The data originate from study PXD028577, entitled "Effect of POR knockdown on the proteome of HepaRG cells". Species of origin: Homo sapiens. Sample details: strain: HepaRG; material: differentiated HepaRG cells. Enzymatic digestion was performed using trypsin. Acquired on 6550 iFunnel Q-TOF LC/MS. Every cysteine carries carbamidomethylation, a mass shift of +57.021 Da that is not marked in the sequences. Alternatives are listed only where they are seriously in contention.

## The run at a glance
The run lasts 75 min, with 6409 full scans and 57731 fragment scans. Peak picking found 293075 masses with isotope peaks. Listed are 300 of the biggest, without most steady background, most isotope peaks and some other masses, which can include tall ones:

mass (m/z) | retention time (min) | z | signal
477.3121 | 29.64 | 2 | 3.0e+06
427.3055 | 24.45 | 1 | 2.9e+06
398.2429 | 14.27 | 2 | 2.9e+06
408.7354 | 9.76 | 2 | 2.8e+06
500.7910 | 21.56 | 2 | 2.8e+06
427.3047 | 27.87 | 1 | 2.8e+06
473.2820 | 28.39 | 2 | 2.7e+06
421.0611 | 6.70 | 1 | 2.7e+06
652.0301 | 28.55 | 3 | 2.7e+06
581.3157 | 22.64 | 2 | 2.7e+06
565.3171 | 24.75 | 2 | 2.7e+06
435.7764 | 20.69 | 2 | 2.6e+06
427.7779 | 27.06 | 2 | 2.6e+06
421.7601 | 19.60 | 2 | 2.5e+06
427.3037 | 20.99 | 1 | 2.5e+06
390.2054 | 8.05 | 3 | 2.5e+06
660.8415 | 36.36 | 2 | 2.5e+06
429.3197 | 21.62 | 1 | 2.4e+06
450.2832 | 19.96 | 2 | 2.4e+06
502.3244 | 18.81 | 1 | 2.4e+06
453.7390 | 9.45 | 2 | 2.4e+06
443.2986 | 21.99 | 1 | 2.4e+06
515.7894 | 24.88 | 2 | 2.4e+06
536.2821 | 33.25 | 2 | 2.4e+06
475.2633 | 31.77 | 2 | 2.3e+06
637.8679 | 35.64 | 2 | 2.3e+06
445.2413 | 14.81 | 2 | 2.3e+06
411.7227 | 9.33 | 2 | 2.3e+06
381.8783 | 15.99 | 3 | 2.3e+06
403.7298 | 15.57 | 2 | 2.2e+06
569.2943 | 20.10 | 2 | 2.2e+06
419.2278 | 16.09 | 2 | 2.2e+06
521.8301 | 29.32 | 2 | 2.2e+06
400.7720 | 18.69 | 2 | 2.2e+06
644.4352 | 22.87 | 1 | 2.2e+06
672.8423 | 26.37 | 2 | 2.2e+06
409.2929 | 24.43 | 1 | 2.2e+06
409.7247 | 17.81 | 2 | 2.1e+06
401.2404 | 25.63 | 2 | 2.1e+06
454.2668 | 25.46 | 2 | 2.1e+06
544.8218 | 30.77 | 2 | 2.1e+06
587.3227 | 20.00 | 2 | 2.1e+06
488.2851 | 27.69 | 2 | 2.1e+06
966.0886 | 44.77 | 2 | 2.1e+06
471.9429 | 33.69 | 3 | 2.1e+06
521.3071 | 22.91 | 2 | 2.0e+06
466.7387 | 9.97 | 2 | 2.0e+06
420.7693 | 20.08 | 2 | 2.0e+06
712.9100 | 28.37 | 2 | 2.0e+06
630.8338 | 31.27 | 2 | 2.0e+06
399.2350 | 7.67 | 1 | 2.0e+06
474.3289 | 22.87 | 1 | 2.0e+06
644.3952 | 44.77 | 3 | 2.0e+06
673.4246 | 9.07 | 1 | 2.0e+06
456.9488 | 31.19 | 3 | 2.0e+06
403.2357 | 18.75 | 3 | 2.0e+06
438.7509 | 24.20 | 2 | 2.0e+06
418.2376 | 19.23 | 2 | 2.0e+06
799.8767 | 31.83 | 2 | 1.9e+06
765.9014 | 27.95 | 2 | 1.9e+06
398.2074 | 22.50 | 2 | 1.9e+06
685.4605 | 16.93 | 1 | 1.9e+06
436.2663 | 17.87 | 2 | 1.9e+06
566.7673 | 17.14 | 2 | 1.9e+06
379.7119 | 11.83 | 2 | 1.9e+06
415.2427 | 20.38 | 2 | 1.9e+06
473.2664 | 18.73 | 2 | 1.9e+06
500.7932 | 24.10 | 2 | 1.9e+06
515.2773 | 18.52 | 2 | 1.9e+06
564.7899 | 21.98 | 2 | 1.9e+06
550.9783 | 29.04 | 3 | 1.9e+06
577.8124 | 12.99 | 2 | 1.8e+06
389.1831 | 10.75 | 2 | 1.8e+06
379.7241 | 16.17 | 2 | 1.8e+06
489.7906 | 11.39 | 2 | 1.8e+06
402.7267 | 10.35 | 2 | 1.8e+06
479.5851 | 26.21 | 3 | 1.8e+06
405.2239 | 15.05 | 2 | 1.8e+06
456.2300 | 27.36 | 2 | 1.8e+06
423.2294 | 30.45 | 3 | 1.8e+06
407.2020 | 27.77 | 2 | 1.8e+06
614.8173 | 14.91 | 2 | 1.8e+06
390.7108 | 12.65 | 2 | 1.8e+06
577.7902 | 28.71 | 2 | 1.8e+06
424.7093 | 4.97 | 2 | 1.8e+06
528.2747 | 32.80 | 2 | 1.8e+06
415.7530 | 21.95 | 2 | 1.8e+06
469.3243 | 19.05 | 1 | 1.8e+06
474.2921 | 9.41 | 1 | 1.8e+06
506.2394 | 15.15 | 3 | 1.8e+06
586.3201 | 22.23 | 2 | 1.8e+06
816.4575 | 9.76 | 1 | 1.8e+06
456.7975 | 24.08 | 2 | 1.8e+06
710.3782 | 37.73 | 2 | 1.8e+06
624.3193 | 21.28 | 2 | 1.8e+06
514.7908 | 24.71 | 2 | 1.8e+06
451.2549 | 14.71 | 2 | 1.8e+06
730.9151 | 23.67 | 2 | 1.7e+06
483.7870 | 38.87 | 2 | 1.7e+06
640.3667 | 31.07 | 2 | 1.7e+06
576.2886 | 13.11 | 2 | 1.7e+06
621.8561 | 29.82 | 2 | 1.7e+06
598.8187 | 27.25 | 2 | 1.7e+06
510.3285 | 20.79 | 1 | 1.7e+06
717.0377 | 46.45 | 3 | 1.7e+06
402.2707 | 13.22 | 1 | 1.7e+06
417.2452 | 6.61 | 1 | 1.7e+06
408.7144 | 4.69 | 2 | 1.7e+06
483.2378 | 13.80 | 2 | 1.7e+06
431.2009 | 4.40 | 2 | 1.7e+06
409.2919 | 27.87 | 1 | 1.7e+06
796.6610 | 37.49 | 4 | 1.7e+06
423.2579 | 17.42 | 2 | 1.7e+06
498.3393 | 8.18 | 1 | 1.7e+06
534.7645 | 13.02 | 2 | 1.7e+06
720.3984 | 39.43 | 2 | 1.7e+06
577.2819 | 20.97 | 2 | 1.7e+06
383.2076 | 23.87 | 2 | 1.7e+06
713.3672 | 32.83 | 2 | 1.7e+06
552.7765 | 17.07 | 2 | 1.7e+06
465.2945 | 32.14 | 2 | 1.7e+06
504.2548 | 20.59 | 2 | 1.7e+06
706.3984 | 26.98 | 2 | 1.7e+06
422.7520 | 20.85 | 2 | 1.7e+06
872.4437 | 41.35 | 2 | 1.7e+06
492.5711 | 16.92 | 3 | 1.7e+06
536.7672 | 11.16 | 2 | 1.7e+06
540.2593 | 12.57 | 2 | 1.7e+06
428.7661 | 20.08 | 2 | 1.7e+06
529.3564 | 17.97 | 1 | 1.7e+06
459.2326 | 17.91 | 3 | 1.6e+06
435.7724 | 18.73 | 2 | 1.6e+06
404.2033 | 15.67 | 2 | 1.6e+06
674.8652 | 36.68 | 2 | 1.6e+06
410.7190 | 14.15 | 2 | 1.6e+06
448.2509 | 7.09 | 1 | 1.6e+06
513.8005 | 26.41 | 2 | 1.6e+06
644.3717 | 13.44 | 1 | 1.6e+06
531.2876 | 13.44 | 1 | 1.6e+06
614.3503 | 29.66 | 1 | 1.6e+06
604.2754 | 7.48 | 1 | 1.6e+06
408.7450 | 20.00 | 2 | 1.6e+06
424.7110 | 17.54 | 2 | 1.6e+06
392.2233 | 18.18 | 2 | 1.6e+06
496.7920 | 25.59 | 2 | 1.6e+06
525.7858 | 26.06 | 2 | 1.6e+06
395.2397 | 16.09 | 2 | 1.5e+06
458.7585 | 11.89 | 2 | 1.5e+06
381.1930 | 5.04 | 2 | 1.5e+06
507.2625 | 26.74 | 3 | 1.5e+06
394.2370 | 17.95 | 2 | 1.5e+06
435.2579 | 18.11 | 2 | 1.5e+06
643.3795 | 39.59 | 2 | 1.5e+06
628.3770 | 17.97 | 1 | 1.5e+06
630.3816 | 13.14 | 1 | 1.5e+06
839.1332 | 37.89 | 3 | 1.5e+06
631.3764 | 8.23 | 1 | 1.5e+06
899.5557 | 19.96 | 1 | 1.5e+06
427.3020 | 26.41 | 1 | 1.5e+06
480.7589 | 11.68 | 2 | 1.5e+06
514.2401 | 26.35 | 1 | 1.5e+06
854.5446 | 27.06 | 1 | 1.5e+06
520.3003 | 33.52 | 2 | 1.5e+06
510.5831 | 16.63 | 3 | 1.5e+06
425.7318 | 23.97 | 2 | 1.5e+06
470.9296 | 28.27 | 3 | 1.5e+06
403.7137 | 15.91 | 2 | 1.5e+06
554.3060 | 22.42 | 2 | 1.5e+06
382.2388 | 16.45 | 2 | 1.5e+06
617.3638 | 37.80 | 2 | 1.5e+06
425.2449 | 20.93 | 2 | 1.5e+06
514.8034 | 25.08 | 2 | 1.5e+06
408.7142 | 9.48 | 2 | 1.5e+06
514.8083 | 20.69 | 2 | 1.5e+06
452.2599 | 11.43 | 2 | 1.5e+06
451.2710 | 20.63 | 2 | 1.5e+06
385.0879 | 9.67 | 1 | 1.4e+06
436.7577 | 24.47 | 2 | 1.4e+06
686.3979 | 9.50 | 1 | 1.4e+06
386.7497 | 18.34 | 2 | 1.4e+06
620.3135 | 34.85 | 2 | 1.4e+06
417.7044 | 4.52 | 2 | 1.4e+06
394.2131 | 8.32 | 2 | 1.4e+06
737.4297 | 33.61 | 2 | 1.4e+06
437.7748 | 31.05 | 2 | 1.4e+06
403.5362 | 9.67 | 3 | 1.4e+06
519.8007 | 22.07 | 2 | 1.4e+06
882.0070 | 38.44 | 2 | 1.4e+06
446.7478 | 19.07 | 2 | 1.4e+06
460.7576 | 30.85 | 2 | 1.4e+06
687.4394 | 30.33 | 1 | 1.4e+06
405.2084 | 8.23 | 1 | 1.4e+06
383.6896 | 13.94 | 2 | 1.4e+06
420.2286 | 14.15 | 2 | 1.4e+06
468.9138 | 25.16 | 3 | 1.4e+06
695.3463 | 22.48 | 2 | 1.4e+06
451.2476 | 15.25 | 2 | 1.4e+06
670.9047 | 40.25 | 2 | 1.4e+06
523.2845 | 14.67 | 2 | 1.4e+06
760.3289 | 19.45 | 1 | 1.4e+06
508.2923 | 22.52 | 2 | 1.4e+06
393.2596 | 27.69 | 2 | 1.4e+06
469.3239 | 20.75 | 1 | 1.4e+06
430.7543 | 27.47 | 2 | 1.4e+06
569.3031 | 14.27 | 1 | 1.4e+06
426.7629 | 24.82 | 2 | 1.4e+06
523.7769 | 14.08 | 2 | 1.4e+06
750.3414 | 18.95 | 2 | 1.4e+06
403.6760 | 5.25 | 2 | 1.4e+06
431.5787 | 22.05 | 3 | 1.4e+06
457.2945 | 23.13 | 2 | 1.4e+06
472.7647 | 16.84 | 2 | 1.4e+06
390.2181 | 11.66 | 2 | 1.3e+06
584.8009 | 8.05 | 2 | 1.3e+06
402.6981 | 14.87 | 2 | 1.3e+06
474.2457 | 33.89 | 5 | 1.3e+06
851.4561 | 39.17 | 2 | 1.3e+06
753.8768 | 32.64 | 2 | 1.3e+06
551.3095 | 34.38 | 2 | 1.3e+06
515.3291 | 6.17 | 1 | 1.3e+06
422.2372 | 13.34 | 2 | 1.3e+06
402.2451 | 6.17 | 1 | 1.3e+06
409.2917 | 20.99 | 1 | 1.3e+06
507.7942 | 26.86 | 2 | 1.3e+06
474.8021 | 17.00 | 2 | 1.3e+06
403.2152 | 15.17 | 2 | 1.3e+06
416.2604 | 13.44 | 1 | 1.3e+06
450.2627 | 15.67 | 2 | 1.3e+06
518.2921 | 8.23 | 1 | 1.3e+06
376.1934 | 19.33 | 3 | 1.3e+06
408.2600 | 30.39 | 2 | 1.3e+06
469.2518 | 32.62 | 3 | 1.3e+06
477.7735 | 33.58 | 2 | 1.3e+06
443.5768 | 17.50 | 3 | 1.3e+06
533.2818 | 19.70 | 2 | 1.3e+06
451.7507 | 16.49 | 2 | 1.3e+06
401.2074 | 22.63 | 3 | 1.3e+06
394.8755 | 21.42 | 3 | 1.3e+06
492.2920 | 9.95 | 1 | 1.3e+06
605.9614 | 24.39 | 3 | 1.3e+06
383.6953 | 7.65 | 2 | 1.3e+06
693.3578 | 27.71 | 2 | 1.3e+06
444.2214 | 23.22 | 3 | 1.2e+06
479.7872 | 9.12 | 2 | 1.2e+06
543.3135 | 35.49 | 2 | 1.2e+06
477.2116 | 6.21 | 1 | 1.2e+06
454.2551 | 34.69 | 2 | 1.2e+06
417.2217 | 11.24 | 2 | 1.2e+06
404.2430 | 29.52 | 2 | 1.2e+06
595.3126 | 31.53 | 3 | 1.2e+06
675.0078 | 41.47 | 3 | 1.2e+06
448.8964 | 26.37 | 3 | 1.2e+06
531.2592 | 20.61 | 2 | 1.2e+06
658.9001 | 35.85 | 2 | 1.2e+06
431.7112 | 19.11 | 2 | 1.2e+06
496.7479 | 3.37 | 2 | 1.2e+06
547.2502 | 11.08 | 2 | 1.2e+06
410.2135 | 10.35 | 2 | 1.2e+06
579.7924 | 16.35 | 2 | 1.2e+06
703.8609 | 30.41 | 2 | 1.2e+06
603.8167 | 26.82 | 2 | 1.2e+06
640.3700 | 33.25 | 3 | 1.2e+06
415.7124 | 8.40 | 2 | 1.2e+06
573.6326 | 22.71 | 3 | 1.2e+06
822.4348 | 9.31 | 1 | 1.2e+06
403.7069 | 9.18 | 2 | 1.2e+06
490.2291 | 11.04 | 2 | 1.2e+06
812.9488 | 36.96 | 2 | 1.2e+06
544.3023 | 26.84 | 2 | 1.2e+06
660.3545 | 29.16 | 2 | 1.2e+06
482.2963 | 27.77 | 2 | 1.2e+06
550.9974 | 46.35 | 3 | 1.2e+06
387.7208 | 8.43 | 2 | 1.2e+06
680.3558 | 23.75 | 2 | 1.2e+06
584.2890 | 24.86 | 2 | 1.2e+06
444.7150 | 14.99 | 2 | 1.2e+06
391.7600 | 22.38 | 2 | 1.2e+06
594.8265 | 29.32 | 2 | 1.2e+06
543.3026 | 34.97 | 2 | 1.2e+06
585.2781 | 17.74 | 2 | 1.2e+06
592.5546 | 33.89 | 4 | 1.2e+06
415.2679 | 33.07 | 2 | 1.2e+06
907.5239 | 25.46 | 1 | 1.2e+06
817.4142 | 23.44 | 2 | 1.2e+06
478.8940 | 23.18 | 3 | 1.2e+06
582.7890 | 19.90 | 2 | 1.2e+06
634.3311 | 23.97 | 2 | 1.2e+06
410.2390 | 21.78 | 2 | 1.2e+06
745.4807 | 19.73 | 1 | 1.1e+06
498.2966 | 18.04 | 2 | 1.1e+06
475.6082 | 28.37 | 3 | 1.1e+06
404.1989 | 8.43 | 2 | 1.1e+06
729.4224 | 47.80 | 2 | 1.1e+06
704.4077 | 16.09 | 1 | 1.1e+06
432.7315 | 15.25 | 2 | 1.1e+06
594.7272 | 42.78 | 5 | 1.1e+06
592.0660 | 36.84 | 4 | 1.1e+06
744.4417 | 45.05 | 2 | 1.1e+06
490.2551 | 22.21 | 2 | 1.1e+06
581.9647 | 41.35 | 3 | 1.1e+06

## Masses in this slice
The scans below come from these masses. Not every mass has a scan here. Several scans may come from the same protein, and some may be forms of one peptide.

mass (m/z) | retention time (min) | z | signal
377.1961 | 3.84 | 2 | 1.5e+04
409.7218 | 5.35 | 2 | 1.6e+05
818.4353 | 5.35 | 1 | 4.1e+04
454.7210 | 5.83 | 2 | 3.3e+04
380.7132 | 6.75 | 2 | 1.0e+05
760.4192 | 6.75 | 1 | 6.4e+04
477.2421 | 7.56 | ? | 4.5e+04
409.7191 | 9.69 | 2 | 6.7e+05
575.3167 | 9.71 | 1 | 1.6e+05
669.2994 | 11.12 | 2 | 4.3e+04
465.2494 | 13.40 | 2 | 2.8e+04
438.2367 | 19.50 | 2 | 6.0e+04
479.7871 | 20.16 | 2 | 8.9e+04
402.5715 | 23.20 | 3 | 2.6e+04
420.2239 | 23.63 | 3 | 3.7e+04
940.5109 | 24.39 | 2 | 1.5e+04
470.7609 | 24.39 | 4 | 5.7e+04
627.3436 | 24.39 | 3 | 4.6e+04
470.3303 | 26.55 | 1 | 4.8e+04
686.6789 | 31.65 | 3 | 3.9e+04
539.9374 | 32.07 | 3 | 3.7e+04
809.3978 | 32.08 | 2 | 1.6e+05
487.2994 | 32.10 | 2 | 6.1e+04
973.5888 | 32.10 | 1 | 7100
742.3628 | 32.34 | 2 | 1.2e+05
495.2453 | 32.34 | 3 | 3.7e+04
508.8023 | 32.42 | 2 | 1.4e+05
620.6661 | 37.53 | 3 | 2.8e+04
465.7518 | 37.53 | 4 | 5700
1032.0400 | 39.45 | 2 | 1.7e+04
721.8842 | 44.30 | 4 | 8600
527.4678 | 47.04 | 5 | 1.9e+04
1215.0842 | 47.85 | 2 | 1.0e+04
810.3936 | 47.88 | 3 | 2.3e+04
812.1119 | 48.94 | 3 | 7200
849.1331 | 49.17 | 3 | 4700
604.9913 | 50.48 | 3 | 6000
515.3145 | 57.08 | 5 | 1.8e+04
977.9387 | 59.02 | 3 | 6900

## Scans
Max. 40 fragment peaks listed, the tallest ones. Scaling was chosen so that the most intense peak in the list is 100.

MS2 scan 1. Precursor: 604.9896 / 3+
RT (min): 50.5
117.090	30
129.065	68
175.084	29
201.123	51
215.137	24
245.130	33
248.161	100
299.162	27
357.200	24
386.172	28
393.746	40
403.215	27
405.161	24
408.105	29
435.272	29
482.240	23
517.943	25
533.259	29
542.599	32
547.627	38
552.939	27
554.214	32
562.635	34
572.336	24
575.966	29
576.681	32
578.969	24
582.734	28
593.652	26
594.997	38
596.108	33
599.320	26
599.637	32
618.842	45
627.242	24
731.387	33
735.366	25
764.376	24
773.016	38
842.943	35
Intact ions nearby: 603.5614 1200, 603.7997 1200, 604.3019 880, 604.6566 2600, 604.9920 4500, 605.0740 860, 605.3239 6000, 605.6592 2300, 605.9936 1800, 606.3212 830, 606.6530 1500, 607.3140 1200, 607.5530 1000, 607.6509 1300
ID: no reliable match

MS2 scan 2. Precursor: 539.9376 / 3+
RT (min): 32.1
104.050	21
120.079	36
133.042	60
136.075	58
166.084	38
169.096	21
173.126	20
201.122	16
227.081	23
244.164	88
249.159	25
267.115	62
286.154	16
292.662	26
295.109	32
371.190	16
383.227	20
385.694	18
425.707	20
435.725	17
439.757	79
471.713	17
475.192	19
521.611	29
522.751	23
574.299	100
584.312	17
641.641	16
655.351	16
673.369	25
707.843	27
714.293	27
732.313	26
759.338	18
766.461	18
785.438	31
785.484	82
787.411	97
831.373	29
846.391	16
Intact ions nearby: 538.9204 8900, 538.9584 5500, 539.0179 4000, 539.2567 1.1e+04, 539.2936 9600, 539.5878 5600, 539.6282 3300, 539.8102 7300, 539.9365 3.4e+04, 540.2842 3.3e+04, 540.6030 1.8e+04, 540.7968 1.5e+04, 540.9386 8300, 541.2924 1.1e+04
ID: WGLGGTCVNVGCIPK - 0.90
From: Thioredoxin reductase 1, cytoplasmic (TXNRD1, Q16881) (or a close relative)
Fragment annotation: y2 +PK (244.164); y5 +GCI (574.299); y6 +V (673.369); y7 +N (787.411); b7 (732.313); b8 +V (831.373); y7-NH3^2+ (385.694); y14-NH3^2+ (707.843); b7-H2O (714.293); internal TCVN (475.192); Imm-C(cam) (133.042)

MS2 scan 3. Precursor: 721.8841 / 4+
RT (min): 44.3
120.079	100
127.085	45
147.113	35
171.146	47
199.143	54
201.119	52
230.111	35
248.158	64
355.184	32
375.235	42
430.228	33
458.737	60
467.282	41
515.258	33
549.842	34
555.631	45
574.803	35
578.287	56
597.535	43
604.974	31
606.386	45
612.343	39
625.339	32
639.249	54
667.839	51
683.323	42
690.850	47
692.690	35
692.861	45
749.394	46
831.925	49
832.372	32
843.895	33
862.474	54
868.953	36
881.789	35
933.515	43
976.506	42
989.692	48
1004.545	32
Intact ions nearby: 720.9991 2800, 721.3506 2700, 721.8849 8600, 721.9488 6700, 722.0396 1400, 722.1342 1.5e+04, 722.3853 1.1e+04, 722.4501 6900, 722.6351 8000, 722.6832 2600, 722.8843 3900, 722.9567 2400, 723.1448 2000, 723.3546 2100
ID: VVGFHVLGPNAGEVTQGFAAALK(carb)CGLTK - 0.40
From: Thioredoxin reductase 1, cytoplasmic (TXNRD1, Q16881), if the peptide is right
Fragment annotation: y1 +K (147.113); y2 +T (248.158); y5 +CGL (578.287); y6 +K(carb) (749.394); y7 +L (862.474); y8 +A (933.515); y9 +A (1004.545); y16^2+ (868.953); y20^3+ (692.690); b2 +VV (199.143); b12^2+ (574.803); b17^2+ (831.925); b20^2+ +FAA (976.506); a2 (171.146); internal TQ (230.111); Imm-F (120.079)

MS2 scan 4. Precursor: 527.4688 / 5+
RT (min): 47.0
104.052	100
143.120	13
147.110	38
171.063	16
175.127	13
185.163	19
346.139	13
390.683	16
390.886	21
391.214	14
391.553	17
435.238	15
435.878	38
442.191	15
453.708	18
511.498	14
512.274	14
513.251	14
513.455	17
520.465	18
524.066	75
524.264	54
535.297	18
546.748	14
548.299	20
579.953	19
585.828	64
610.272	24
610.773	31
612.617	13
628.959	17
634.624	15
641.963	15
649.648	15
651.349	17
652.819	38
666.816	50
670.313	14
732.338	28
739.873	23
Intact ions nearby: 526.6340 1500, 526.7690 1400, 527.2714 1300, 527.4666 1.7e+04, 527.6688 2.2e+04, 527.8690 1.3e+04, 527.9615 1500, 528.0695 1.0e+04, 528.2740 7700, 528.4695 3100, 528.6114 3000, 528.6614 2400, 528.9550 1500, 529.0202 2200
ID: VIHDNFGIVEGLMTTVHAITATQK and a potassium ion in place of a proton (+37.956 Da), position not fixed by the fragments - 0.40
From: Glyceraldehyde-3-phosphate dehydrogenase (GAPDH, P04406), if the peptide is right
Fragment annotation: y1 +K (147.110); y5 (548.299); y8^2+ +HAI (435.238); y10^2+ +TV (535.297); y11^2+ +T (585.828); y11^3+ (390.886); y12^2+ +M (651.349); y16^3+ (579.953); b11^2+ (610.272); b12^2+ +L (666.816); b13^2+ +M (732.338); b17^3+ (634.624); a2 (185.163); prec-NH3^5+ (524.066); Imm-M (104.052); prec-NH3^5+ iso1 (524.264); b11^2+ iso1 (610.773)

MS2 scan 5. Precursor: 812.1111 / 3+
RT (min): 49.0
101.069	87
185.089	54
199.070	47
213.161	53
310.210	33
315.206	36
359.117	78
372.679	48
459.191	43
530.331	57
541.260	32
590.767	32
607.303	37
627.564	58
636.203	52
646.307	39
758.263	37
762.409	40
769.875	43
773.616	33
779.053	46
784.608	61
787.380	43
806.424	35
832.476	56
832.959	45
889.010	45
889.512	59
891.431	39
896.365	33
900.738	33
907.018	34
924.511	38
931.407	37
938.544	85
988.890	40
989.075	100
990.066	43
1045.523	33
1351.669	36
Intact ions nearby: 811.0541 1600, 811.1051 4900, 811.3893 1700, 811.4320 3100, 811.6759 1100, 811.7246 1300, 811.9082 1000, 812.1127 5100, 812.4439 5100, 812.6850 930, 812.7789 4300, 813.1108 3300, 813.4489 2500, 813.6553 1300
ID: DDQVTVIGAGVTLHEALAAAELLK - 0.60
From: Transketolase (TKT, P29401), if the peptide is right
Fragment annotation: y17^2+ (832.476); y18^2+ +I (889.010); y19^2+ +V (938.544); y20^2+ +T (989.075); b3 +DDQ (359.117); prec-NH3^3+ (806.424); y18^2+ iso1 (889.512)

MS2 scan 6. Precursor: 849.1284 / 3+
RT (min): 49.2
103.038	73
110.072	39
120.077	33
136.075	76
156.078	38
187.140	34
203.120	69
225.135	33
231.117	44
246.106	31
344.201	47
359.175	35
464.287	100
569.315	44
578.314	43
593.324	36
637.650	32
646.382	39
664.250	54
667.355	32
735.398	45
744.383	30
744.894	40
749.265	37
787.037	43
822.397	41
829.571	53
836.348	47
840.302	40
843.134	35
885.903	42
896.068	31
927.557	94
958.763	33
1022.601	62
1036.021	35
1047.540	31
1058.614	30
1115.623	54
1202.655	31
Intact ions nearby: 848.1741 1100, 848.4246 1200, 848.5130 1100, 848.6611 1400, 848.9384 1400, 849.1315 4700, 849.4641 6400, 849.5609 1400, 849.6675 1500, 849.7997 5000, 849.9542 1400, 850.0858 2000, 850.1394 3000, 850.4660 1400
ID: AASVRPVLDIYSASGMPLASLLWK - 0.90
From: Vacuolar protein sorting-associated protein 16 homolog (VPS16, Q9H269)
Fragment annotation: y5 (646.382); y8 +PLA (927.557); y8^2+ (464.287); y9 +M (1058.614); y10 +G (1115.623); y11 +S (1202.655); b10 (1022.601); b11^2+ +Y (593.324); b15^2+ (744.383); b15-H2O^2+ (735.398); prec-H2O^3+ (843.134); internal SAS (246.106); Imm-Y (136.075)

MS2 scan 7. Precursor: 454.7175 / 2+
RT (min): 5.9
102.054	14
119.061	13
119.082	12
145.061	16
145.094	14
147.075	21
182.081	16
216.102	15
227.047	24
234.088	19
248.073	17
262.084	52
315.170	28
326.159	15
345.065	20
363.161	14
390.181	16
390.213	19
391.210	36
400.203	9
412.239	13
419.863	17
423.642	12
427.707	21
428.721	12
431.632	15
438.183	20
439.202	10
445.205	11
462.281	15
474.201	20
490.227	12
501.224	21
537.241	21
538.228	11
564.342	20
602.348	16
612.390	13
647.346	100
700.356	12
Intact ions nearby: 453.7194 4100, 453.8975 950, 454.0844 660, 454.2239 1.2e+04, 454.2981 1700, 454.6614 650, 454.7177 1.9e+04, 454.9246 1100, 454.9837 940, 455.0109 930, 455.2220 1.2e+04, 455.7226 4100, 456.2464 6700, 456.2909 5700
ID: TCSGLTNR - 0.80
From: Protein disulfide isomerase CRELD2 (CRELD2, Q6UXH1), if the peptide is right
Fragment annotation: y3 +TNR (390.213); y6 +SGL (647.346); b2 +TC (262.084); y6-H2O^2+ (315.170); a2 (234.088)

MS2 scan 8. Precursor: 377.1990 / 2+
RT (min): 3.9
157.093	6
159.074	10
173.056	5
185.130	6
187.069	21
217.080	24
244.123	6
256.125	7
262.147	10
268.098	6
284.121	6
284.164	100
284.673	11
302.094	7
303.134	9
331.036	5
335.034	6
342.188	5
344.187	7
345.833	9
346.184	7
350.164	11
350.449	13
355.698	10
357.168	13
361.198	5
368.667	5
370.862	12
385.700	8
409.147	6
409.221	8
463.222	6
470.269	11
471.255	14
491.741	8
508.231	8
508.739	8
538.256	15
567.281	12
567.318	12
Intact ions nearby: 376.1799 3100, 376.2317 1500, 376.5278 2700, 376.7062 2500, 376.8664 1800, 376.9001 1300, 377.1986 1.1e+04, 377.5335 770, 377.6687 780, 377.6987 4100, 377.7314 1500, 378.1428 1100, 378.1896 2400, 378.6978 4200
ID: DAPPPTR - 0.45
From: U1 small nuclear ribonucleoprotein 70 kDa (SNRNP70, P08621), if the peptide is right
Fragment annotation: y4 (470.269); y5 +P (567.318); y5^2+ (284.164); b2 +DA (187.069); b3 +P (284.121); a2 (159.074); a3 (256.125)

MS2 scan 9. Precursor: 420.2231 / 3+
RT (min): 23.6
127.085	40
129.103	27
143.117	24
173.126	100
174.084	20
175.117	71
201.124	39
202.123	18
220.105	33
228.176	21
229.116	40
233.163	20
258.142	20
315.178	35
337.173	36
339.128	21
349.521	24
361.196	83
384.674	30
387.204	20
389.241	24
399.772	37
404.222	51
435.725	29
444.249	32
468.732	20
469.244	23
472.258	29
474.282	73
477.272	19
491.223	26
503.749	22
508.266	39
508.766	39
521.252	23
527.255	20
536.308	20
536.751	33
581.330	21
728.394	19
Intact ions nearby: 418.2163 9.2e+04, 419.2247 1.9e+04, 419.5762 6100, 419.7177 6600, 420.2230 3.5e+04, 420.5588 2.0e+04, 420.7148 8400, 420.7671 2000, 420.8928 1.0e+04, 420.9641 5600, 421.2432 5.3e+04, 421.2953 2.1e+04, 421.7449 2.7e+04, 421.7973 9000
ID: TVDGPSGK(carb)LWR - 0.80; or (carb)-TVDGPSGKLWR - 0.10
The doubt is over which residue is modified.
From: Glyceraldehyde-3-phosphate dehydrogenase (GAPDH, P04406)
Fragment annotation (top candidate): y1 +R (175.117); y2 +W (361.196); y3 +L (474.282); y8^2+ (472.258); b2 +TV (201.124); y9-NH3^2+ (521.252); b8-NH3^2+ (384.674); a2 (173.126)

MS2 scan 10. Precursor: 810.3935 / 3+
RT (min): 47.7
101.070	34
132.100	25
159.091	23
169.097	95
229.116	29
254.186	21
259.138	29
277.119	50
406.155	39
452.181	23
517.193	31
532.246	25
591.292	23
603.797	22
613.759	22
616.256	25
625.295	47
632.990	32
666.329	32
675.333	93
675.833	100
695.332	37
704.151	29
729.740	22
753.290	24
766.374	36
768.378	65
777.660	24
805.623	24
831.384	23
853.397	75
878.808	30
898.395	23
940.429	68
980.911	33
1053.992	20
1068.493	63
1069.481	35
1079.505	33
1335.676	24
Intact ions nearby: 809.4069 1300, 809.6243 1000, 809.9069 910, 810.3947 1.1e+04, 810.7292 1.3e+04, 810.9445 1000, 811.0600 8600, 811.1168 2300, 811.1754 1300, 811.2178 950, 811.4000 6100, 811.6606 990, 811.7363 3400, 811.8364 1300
ID: EFVEEFIWPAIQSSALYEDR - 0.90
From: Argininosuccinate synthase (ASS1, P00966)
Fragment annotation: y5 (695.332); y6 +A (766.374); y7 +S (853.397); y8 +S (940.429); y9 +Q (1068.493); y10^2+ +I (591.292); y12^2+ +PA (675.333); y13^2+ +W (768.378); b2 +EF (277.119); y12-H2O^2+ (666.329); b5-H2O (616.256); Imm-Q (101.070); Imm-W (159.091); y12^2+ iso1 (675.833)

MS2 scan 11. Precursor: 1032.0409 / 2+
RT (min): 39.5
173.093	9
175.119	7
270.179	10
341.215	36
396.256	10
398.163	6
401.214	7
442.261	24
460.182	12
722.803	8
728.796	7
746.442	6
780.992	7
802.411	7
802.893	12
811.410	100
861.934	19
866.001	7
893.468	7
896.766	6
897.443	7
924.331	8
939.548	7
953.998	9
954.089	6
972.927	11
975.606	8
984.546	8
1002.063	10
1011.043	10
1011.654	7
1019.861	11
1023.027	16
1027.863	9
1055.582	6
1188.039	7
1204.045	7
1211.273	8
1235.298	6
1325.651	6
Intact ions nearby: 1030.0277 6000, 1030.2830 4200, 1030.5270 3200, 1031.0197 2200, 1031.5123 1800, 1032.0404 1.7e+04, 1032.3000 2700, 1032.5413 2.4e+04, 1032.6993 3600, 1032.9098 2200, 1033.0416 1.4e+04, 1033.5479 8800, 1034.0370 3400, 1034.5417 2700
ID: (carb)-ILATPPQEDAPSVDIANIR - 0.40
From: Transketolase (TKT, P29401), if the peptide is right
Fragment annotation: y1 +R (175.119); y9 (984.546); y10 +A (1055.582); y15^2+ (811.410); y16^2+ +T (861.934); y17^2+ +A (897.443); y18^2+ +L (953.998); b2 +(carb)-IL (270.179); b3 +A (341.215); b4 +T (442.261); b8 (893.468); y15-H2O^2+ (802.411); y15-NH3^2+ (802.893); prec-H2O^2+ (1023.027); internal AT (173.093)

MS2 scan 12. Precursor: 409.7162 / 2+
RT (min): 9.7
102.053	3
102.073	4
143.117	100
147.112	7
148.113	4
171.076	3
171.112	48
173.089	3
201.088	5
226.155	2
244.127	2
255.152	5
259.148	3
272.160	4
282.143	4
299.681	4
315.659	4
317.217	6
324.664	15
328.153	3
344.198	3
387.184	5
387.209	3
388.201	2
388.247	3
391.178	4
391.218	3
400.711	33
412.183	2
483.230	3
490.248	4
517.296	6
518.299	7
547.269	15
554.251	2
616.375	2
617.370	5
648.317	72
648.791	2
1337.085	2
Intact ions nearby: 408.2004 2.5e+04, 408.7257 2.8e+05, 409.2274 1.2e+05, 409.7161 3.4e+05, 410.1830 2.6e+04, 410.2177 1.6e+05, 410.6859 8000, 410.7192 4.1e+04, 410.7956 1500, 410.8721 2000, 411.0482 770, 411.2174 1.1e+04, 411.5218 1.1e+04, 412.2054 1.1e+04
ID: GITGVEDK - 0.99
From: Transketolase (TKT, P29401)
Fragment annotation: y1 +K (147.112); y3 +ED (391.178); y4 +V (490.248); y5 +G (547.269); y6 +T (648.317); y6^2+ (324.664); b2 +GI (171.112); b3 +T (272.160); y2-H2O (244.127); y6-H2O^2+ (315.659); a2 (143.117); prec-H2O^2+ (400.711); internal TGVE (387.184); Imm-E (102.053)

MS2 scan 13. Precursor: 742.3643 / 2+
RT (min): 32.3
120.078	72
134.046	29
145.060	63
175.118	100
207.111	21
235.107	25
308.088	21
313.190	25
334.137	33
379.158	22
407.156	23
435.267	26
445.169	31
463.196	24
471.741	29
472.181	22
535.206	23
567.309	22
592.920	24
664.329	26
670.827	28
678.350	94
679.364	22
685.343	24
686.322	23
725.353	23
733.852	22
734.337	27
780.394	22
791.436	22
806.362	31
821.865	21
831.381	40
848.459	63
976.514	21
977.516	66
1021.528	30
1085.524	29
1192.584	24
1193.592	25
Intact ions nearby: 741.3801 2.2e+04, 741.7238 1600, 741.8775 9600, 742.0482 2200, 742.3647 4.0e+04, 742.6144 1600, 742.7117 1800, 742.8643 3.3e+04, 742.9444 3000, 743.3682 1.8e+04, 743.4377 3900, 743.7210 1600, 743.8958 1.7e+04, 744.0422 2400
ID: GSFSEQGINEFLR - 0.99
From: Protein disulfide-isomerase A6 (PDIA6, Q15084)
Fragment annotation: y1 +R (175.118); y3 +FL (435.267); y5 +NE (678.350); y6 +I (791.436); y7 +G (848.459); y8 +Q (976.514); y10 +SE (1192.584); b2 +GS (145.060); b4 +FS (379.158); b8 (806.362); internal SF-CO (207.111); internal SF (235.107); Imm-F (120.078); y10 iso1 (1193.592)

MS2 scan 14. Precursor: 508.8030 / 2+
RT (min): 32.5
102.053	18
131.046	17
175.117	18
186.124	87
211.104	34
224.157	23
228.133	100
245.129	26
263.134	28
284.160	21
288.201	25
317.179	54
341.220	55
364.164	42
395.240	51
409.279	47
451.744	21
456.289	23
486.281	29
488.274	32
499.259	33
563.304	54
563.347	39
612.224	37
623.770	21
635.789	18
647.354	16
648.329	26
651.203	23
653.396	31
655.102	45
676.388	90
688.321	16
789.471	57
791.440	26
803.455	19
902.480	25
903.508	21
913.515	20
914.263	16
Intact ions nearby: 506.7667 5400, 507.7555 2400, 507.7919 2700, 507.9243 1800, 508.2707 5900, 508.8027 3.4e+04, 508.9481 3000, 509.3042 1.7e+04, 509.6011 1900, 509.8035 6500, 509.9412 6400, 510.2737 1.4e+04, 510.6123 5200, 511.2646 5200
ID: LNILDTLSK - 0.60
From: 26S proteasome non-ATPase regulatory subunit 2 (PSMD2, Q13200), if the peptide is right
Fragment annotation: y5 (563.304); y6 +L (676.388); y7 +I (789.471); y7^2+ (395.240); y8 +N (903.508); b2 +LN (228.133); b3 +I (341.220)

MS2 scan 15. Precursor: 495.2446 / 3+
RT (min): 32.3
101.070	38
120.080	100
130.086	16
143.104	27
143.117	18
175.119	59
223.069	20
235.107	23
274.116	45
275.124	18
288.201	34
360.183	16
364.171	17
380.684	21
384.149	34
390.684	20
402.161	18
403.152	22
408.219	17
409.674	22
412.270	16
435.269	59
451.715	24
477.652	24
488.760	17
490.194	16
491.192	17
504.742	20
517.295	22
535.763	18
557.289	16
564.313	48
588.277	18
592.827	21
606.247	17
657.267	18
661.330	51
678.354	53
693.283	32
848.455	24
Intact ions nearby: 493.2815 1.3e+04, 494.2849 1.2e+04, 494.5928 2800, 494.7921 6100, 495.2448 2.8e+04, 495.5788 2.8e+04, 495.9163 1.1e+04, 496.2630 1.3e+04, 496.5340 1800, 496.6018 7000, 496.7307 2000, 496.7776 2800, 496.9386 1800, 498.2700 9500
The same neutral mass as scan 13, at another charge and at about the same time. The peaks in common include that scan's y1, y3, y5 and y7.
ID: GSFSEQGINEFLR - 0.99
From: Protein disulfide-isomerase A6 (PDIA6, Q15084)
Fragment annotation: y1 +R (175.119); y2 +L (288.201); y3 +F (435.269); y4 +E (564.313); y5 +N (678.354); y7 +GI (848.455); y8^2+ +Q (488.760); b7 (693.283); y5-NH3 (661.330); y10-NH3^2+ (588.277); b3-H2O (274.116); b5-H2O (490.194); internal SF (235.107); internal SEQG (402.161); Imm-Q (101.070); Imm-F (120.080)

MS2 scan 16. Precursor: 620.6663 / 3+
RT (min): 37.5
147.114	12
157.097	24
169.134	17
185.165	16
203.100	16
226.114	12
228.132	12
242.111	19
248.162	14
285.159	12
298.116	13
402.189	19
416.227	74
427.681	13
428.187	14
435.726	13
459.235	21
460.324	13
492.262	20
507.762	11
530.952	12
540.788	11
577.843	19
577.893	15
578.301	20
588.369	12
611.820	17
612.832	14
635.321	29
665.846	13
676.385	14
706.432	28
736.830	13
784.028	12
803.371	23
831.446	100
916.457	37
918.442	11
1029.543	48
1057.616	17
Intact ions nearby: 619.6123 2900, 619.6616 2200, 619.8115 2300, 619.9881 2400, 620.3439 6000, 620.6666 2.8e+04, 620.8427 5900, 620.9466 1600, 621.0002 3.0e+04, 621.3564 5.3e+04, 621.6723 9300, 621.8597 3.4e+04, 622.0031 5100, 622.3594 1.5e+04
ID: INCDATKILVQLGETGK - 0.90
From: Coiled-coil domain-containing protein 63 (CCDC63, Q8NA47)
Fragment annotation: y1 +K (147.114); y8 (831.446); y8^2+ (416.227); y10 +IL (1057.616); b2 +IN (228.132); b7 (803.371); b7^2+ (402.189); b8 +I (916.457); b9 +L (1029.543); b12-H2O^2+ (676.385)

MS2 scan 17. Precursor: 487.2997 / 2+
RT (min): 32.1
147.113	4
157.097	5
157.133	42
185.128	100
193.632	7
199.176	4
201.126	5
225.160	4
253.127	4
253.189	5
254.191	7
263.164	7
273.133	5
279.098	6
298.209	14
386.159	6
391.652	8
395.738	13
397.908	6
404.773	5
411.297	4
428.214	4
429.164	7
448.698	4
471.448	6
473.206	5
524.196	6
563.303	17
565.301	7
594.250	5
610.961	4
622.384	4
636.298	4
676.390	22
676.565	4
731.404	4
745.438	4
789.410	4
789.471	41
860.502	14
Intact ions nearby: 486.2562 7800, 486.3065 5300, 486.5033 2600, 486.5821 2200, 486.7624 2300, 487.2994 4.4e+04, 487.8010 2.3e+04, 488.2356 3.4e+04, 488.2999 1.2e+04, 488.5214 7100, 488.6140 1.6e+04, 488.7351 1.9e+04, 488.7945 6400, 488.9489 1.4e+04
ID: IALITVTDK - 0.99
From: Protocadherin-11 X-linked (PCDH11X, Q9BZA7) (or a close relative)
Fragment annotation: y1 +K (147.113); y5 (563.303); y6 +I (676.390); y7 +L (789.471); y8 +A (860.502); b2 +IA (185.128); b3 +L (298.209); b4 +I (411.297); a2 (157.133)

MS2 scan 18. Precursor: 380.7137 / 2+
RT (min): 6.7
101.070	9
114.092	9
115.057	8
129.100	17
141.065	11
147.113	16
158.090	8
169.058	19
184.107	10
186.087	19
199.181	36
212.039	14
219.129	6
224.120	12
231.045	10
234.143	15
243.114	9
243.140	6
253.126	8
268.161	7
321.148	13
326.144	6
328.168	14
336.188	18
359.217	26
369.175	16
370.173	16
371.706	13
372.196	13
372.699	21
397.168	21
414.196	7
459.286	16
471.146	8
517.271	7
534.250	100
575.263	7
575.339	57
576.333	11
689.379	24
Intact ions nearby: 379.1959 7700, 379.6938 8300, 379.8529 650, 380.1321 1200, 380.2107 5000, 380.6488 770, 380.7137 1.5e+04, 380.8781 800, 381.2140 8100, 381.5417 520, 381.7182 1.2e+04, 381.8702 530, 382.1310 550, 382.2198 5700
ID: ANEVISK - 0.98
From: T-complex protein 1 subunit theta (CCT8, P50990)
Fragment annotation: y1 +K (147.113); y2 +S (234.143); y5 +EVI (575.339); y6 +N (689.379); b2 +AN (186.087); b4 +EV (414.196); y1-H2O (129.100); y6-H2O^2+ (336.188); b2-NH3 (169.058); b4-NH3 (397.168); a2 (158.090); prec-H2O^2+ (371.706); prec-NH3^2+ (372.196)

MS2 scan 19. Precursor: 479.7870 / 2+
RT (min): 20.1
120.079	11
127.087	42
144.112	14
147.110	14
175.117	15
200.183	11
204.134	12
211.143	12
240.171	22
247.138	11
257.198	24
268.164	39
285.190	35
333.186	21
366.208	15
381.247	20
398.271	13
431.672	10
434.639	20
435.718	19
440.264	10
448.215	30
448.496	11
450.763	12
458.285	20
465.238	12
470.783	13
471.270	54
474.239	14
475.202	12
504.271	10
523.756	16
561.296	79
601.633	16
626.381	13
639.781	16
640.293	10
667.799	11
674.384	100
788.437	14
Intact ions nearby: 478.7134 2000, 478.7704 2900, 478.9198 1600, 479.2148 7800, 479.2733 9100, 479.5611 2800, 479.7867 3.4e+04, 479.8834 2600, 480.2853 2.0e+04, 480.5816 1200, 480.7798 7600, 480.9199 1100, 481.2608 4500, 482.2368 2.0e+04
ID: K(carb)LILDSAR - 0.75; or (carb)-KLILDSAR - 0.15
The doubt is over which residue is modified.
From: Transketolase (TKT, P29401)
Fragment annotation (top candidate): y1 +R (175.117); y3 +SA (333.186); y4 +D (448.215); y5 +L (561.296); y6 +I (674.384); b2 +K(carb)L (285.190); b3 +I (398.271); b5 +LD (626.381); b2-NH3 (268.164); b3-NH3 (381.247); a1 (144.112); a2 (257.198); prec-H2O^2+ (470.783); prec-NH3^2+ (471.270)

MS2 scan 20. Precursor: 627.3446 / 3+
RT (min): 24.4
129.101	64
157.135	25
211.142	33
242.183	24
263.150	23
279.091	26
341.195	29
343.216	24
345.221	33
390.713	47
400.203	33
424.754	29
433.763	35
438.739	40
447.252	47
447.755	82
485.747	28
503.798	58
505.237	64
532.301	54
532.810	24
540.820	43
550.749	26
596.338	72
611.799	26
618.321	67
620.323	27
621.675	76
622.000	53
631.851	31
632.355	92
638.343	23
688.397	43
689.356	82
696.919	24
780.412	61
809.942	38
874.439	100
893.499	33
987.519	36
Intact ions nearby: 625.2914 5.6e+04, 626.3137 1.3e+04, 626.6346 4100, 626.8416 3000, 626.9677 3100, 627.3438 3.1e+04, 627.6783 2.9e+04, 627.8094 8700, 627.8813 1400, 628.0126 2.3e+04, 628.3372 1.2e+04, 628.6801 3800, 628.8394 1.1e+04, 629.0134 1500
ID: KLMHQAALLGQALQDSR - 0.99
From: Thioredoxin reductase 1, cytoplasmic (TXNRD1, Q16881)
Fragment annotation: y4 (505.237); y5 +L (618.321); y6 +A (689.356); y8 +GQ (874.439); y9 +L (987.519); b2 +KL (242.183); b5 +MHQ (638.343); b7 +AA (780.412); b7^2+ (390.713); b8 +L (893.499); b8^2+ (447.252); b9^2+ +L (503.798); b10^2+ +G (532.301); b11^2+ +Q (596.338); b12^2+ +A (631.851); b13^2+ +L (688.397); b15^2+ +QD (809.942); y7-H2O^2+ (400.203); y9-NH3^2+ (485.747); b5-H2O (620.323); b8-NH3^2+ (438.739); prec-NH3^3+ (621.675)

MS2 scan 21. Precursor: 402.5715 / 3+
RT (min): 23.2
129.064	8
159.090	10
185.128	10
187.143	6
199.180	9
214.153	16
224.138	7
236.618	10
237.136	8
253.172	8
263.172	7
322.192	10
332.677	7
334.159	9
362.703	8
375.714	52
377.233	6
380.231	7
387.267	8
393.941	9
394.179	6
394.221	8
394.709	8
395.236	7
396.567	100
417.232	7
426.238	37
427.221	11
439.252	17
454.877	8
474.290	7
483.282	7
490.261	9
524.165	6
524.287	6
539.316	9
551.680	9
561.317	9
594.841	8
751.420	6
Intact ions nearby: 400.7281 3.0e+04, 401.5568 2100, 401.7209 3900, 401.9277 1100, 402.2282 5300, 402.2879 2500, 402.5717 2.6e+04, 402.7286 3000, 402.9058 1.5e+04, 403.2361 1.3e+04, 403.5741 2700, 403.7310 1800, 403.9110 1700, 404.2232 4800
ID: QLLTPEHVLR - 0.90
From: Agrin (AGRN, O00468)
Fragment annotation: y3 +VLR (387.267); y6^2+ +PEH (375.714); y7^2+ +T (426.238); y8^3+ +L (322.192); y9^2+ +L (539.316); y7-H2O^2+ (417.232); b2-H2O (224.138); b4-NH3 (439.252); a2 (214.153); prec-H2O^3+ (396.567); internal HV (237.136)

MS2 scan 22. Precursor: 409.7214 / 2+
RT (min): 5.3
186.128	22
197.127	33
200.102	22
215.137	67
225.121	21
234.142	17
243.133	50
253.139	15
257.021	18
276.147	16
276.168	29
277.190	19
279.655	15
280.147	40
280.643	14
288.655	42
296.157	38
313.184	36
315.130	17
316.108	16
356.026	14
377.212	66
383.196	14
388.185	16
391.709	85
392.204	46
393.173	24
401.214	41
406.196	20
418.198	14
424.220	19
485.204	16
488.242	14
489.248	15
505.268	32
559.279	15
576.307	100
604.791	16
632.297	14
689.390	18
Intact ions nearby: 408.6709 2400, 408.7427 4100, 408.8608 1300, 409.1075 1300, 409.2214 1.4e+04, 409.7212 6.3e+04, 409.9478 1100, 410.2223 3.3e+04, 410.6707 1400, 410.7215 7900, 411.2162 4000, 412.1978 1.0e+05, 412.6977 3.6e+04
ID: ELAQTTR - 0.99
From: T-complex protein 1 subunit theta (CCT8, P50990)
Fragment annotation: y2 +TR (276.168); y3 +T (377.212); y4 +Q (505.268); y4^2+ (253.139); y5 +A (576.307); y5^2+ (288.655); y6 +L (689.390); b2 +EL (243.133); y4-NH3 (488.242); y5-NH3 (559.279); y5-H2O^2+ (279.655); y5-NH3^2+ (280.147); b2-H2O (225.121); b3-H2O (296.157); b4-H2O (424.220); a2 (215.137); internal AQ (200.102); internal LAQ (313.184)

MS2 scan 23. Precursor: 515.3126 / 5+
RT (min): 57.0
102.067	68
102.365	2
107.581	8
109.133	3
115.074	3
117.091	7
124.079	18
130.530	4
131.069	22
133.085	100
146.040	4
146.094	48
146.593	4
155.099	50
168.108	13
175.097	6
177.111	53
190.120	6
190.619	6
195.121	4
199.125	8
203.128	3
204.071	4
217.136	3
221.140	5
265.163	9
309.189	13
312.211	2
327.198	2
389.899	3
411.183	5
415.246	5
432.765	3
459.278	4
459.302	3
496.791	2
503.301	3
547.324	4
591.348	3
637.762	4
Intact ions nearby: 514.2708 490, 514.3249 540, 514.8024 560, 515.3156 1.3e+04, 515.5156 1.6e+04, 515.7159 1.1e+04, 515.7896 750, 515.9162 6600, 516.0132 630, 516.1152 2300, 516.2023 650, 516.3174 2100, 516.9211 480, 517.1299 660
ID: none found

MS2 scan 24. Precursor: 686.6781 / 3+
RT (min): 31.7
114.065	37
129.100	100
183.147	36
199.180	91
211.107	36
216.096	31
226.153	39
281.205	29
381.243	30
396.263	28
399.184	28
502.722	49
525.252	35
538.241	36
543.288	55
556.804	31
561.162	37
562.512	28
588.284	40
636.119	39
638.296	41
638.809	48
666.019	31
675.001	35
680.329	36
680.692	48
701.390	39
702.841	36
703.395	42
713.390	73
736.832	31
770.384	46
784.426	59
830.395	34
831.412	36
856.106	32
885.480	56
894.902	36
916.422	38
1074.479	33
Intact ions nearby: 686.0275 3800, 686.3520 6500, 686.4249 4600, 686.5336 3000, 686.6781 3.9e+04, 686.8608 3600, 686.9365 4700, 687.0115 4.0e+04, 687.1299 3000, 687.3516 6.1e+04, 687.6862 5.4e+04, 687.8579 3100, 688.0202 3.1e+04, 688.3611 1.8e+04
ID: ILATPPQEDAPSVDIANIR with a calcium ion in place of two protons (+37.947 Da) (unlocalised) - 0.40
From: Transketolase (TKT, P29401), if the peptide is right
Fragment annotation: y6 (701.390); y15^2+ (830.395); y17^2+ +AT (916.422); b10 (1074.479); b4-H2O (381.243); a2 (199.180)

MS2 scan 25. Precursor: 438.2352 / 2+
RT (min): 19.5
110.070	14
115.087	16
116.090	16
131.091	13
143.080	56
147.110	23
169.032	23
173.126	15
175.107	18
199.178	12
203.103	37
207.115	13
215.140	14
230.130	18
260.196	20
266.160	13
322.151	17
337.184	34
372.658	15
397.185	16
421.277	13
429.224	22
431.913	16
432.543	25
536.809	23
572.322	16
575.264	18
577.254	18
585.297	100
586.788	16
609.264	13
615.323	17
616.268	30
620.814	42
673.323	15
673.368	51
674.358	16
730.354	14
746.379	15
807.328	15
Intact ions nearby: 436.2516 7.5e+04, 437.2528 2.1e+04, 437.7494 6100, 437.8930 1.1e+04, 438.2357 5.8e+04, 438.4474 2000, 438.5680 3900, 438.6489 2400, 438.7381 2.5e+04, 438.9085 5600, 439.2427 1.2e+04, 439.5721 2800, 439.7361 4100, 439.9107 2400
ID: TTHFELK - 0.70
From: GTP:AMP phosphotransferase AK3, mitochondrial (AK3, Q9UIJ7), if the peptide is right
Fragment annotation: y1 +K (147.110); y2 +L (260.196); y5 +HFE (673.368); y5^2+ (337.184); b2 +TT (203.103); b5 +HFE (616.268); b3-H2O (322.151); a2 (175.107); prec-H2O^2+ (429.224); Imm-H (110.070)

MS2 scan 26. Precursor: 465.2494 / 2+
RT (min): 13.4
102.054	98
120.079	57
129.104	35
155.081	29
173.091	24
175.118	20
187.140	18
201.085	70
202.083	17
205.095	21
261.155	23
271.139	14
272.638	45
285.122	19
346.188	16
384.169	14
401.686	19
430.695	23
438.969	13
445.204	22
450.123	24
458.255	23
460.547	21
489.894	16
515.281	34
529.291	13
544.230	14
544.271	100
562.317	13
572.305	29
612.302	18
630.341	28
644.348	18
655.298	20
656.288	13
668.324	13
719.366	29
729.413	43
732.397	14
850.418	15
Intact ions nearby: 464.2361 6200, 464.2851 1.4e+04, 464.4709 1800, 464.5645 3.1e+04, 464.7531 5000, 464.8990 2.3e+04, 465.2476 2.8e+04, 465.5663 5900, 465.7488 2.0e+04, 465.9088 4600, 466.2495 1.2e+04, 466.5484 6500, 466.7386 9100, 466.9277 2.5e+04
ID: AEVTAPDVK - 0.99
From: Protein AHNAK2 (AHNAK2, Q8IVF2)
Fragment annotation: y4 (458.255); y5 +A (529.291); y6 +T (630.341); y7 +V (729.413); b2 +AE (201.085); a2 (173.091); Imm-E (102.054)

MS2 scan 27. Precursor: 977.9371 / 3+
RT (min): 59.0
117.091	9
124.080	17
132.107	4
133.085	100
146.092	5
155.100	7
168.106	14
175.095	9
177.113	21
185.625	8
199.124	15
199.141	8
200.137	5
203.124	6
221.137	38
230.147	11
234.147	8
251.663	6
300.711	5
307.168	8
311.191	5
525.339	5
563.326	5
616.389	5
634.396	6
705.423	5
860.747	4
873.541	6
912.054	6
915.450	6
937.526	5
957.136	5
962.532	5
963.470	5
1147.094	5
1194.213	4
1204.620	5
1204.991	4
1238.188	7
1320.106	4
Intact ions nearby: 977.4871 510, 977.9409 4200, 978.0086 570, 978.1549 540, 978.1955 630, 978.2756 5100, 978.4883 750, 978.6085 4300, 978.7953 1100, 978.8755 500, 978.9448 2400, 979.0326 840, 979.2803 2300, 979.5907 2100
ID: no peptide assigned

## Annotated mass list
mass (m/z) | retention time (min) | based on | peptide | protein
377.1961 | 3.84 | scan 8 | DAPPPTR (only a guess) | SNRNP70, if the peptide is right
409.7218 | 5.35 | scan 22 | ELAQTTR | CCT8
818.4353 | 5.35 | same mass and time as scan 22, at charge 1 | ELAQTTR | CCT8
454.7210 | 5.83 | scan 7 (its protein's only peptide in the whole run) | TCSGLTNR (uncertain) | CRELD2, if the peptide is right (rests on one peptide)
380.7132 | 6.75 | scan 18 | ANEVISK | CCT8
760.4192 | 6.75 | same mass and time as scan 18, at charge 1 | ANEVISK | CCT8
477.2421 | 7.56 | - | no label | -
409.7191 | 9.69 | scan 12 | GITGVEDK | TKT
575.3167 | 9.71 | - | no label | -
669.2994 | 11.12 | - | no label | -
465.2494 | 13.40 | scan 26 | AEVTAPDVK | AHNAK2
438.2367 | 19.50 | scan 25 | TTHFELK (uncertain) | AK3, if the peptide is right
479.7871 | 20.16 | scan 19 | K(carb)LILDSAR (site uncertain) | TKT
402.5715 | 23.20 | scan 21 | QLLTPEHVLR | AGRN
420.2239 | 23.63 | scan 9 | TVDGPSGK(carb)LWR (site uncertain) | GAPDH
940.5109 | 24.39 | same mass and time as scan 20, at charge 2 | KLMHQAALLGQALQDSR | TXNRD1
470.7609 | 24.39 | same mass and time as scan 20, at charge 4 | KLMHQAALLGQALQDSR | TXNRD1
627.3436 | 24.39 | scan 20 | KLMHQAALLGQALQDSR | TXNRD1
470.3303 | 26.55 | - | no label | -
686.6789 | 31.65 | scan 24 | ILATPPQEDAPSVDIANIR and a calcium ion in place of two protons (+37.947 Da), position not fixed by the fragments (only a guess) | TKT, if the peptide is right
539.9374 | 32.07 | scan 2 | WGLGGTCVNVGCIPK | TXNRD1 (or a close relative)
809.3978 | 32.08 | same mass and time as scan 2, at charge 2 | WGLGGTCVNVGCIPK | TXNRD1 (or a close relative)
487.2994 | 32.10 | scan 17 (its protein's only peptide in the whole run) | IALITVTDK | PCDH11X (or a close relative) (rests on one peptide)
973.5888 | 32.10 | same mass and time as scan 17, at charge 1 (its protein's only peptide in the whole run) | IALITVTDK | PCDH11X (or a close relative) (rests on one peptide)
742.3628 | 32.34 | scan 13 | GSFSEQGINEFLR | PDIA6
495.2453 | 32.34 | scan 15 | GSFSEQGINEFLR | PDIA6
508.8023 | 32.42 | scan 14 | LNILDTLSK (uncertain) | PSMD2, if the peptide is right
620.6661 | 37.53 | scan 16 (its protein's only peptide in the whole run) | INCDATKILVQLGETGK | CCDC63 (rests on one peptide)
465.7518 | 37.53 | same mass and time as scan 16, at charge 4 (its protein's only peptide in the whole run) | INCDATKILVQLGETGK | CCDC63 (rests on one peptide)
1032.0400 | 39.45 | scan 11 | (carb)-ILATPPQEDAPSVDIANIR (only a guess) | TKT, if the peptide is right
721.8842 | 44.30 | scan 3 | VVGFHVLGPNAGEVTQGFAAALK(carb)CGLTK (only a guess) | TXNRD1, if the peptide is right
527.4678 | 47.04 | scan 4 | VIHDNFGIVEGLMTTVHAITATQK, carrying a potassium ion in place of a proton (+37.956 Da) at an undetermined site (only a guess) | GAPDH, if the peptide is right
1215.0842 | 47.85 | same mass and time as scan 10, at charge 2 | EFVEEFIWPAIQSSALYEDR | ASS1
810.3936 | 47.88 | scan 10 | EFVEEFIWPAIQSSALYEDR | ASS1
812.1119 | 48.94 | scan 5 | DDQVTVIGAGVTLHEALAAAELLK (uncertain) | TKT, if the peptide is right
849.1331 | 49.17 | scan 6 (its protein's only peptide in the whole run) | AASVRPVLDIYSASGMPLASLLWK | VPS16 (rests on one peptide)
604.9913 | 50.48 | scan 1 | no label | -
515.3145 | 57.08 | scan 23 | no label | -
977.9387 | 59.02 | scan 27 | no label | -

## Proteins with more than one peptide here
- Scans 2 and 20: 2 peptides of Thioredoxin reductase 1, cytoplasmic (TXNRD1, Q16881). These scans cover residues 203-234 of its 649 residues. 1 of the peptides could also come from a close relative. Scan 3 may belong here too.
- Scans 12 and 19: 2 peptides of Transketolase (TKT, P29401). These scans cover residues 247-254 and 543-550 of its 623 residues. Scans 5, 11 and 24 may belong here too.
- Scans 18 and 22: 2 peptides of T-complex protein 1 subunit theta (CCT8, P50990). These scans cover residues 38-44 and 460-466 of its 548 residues.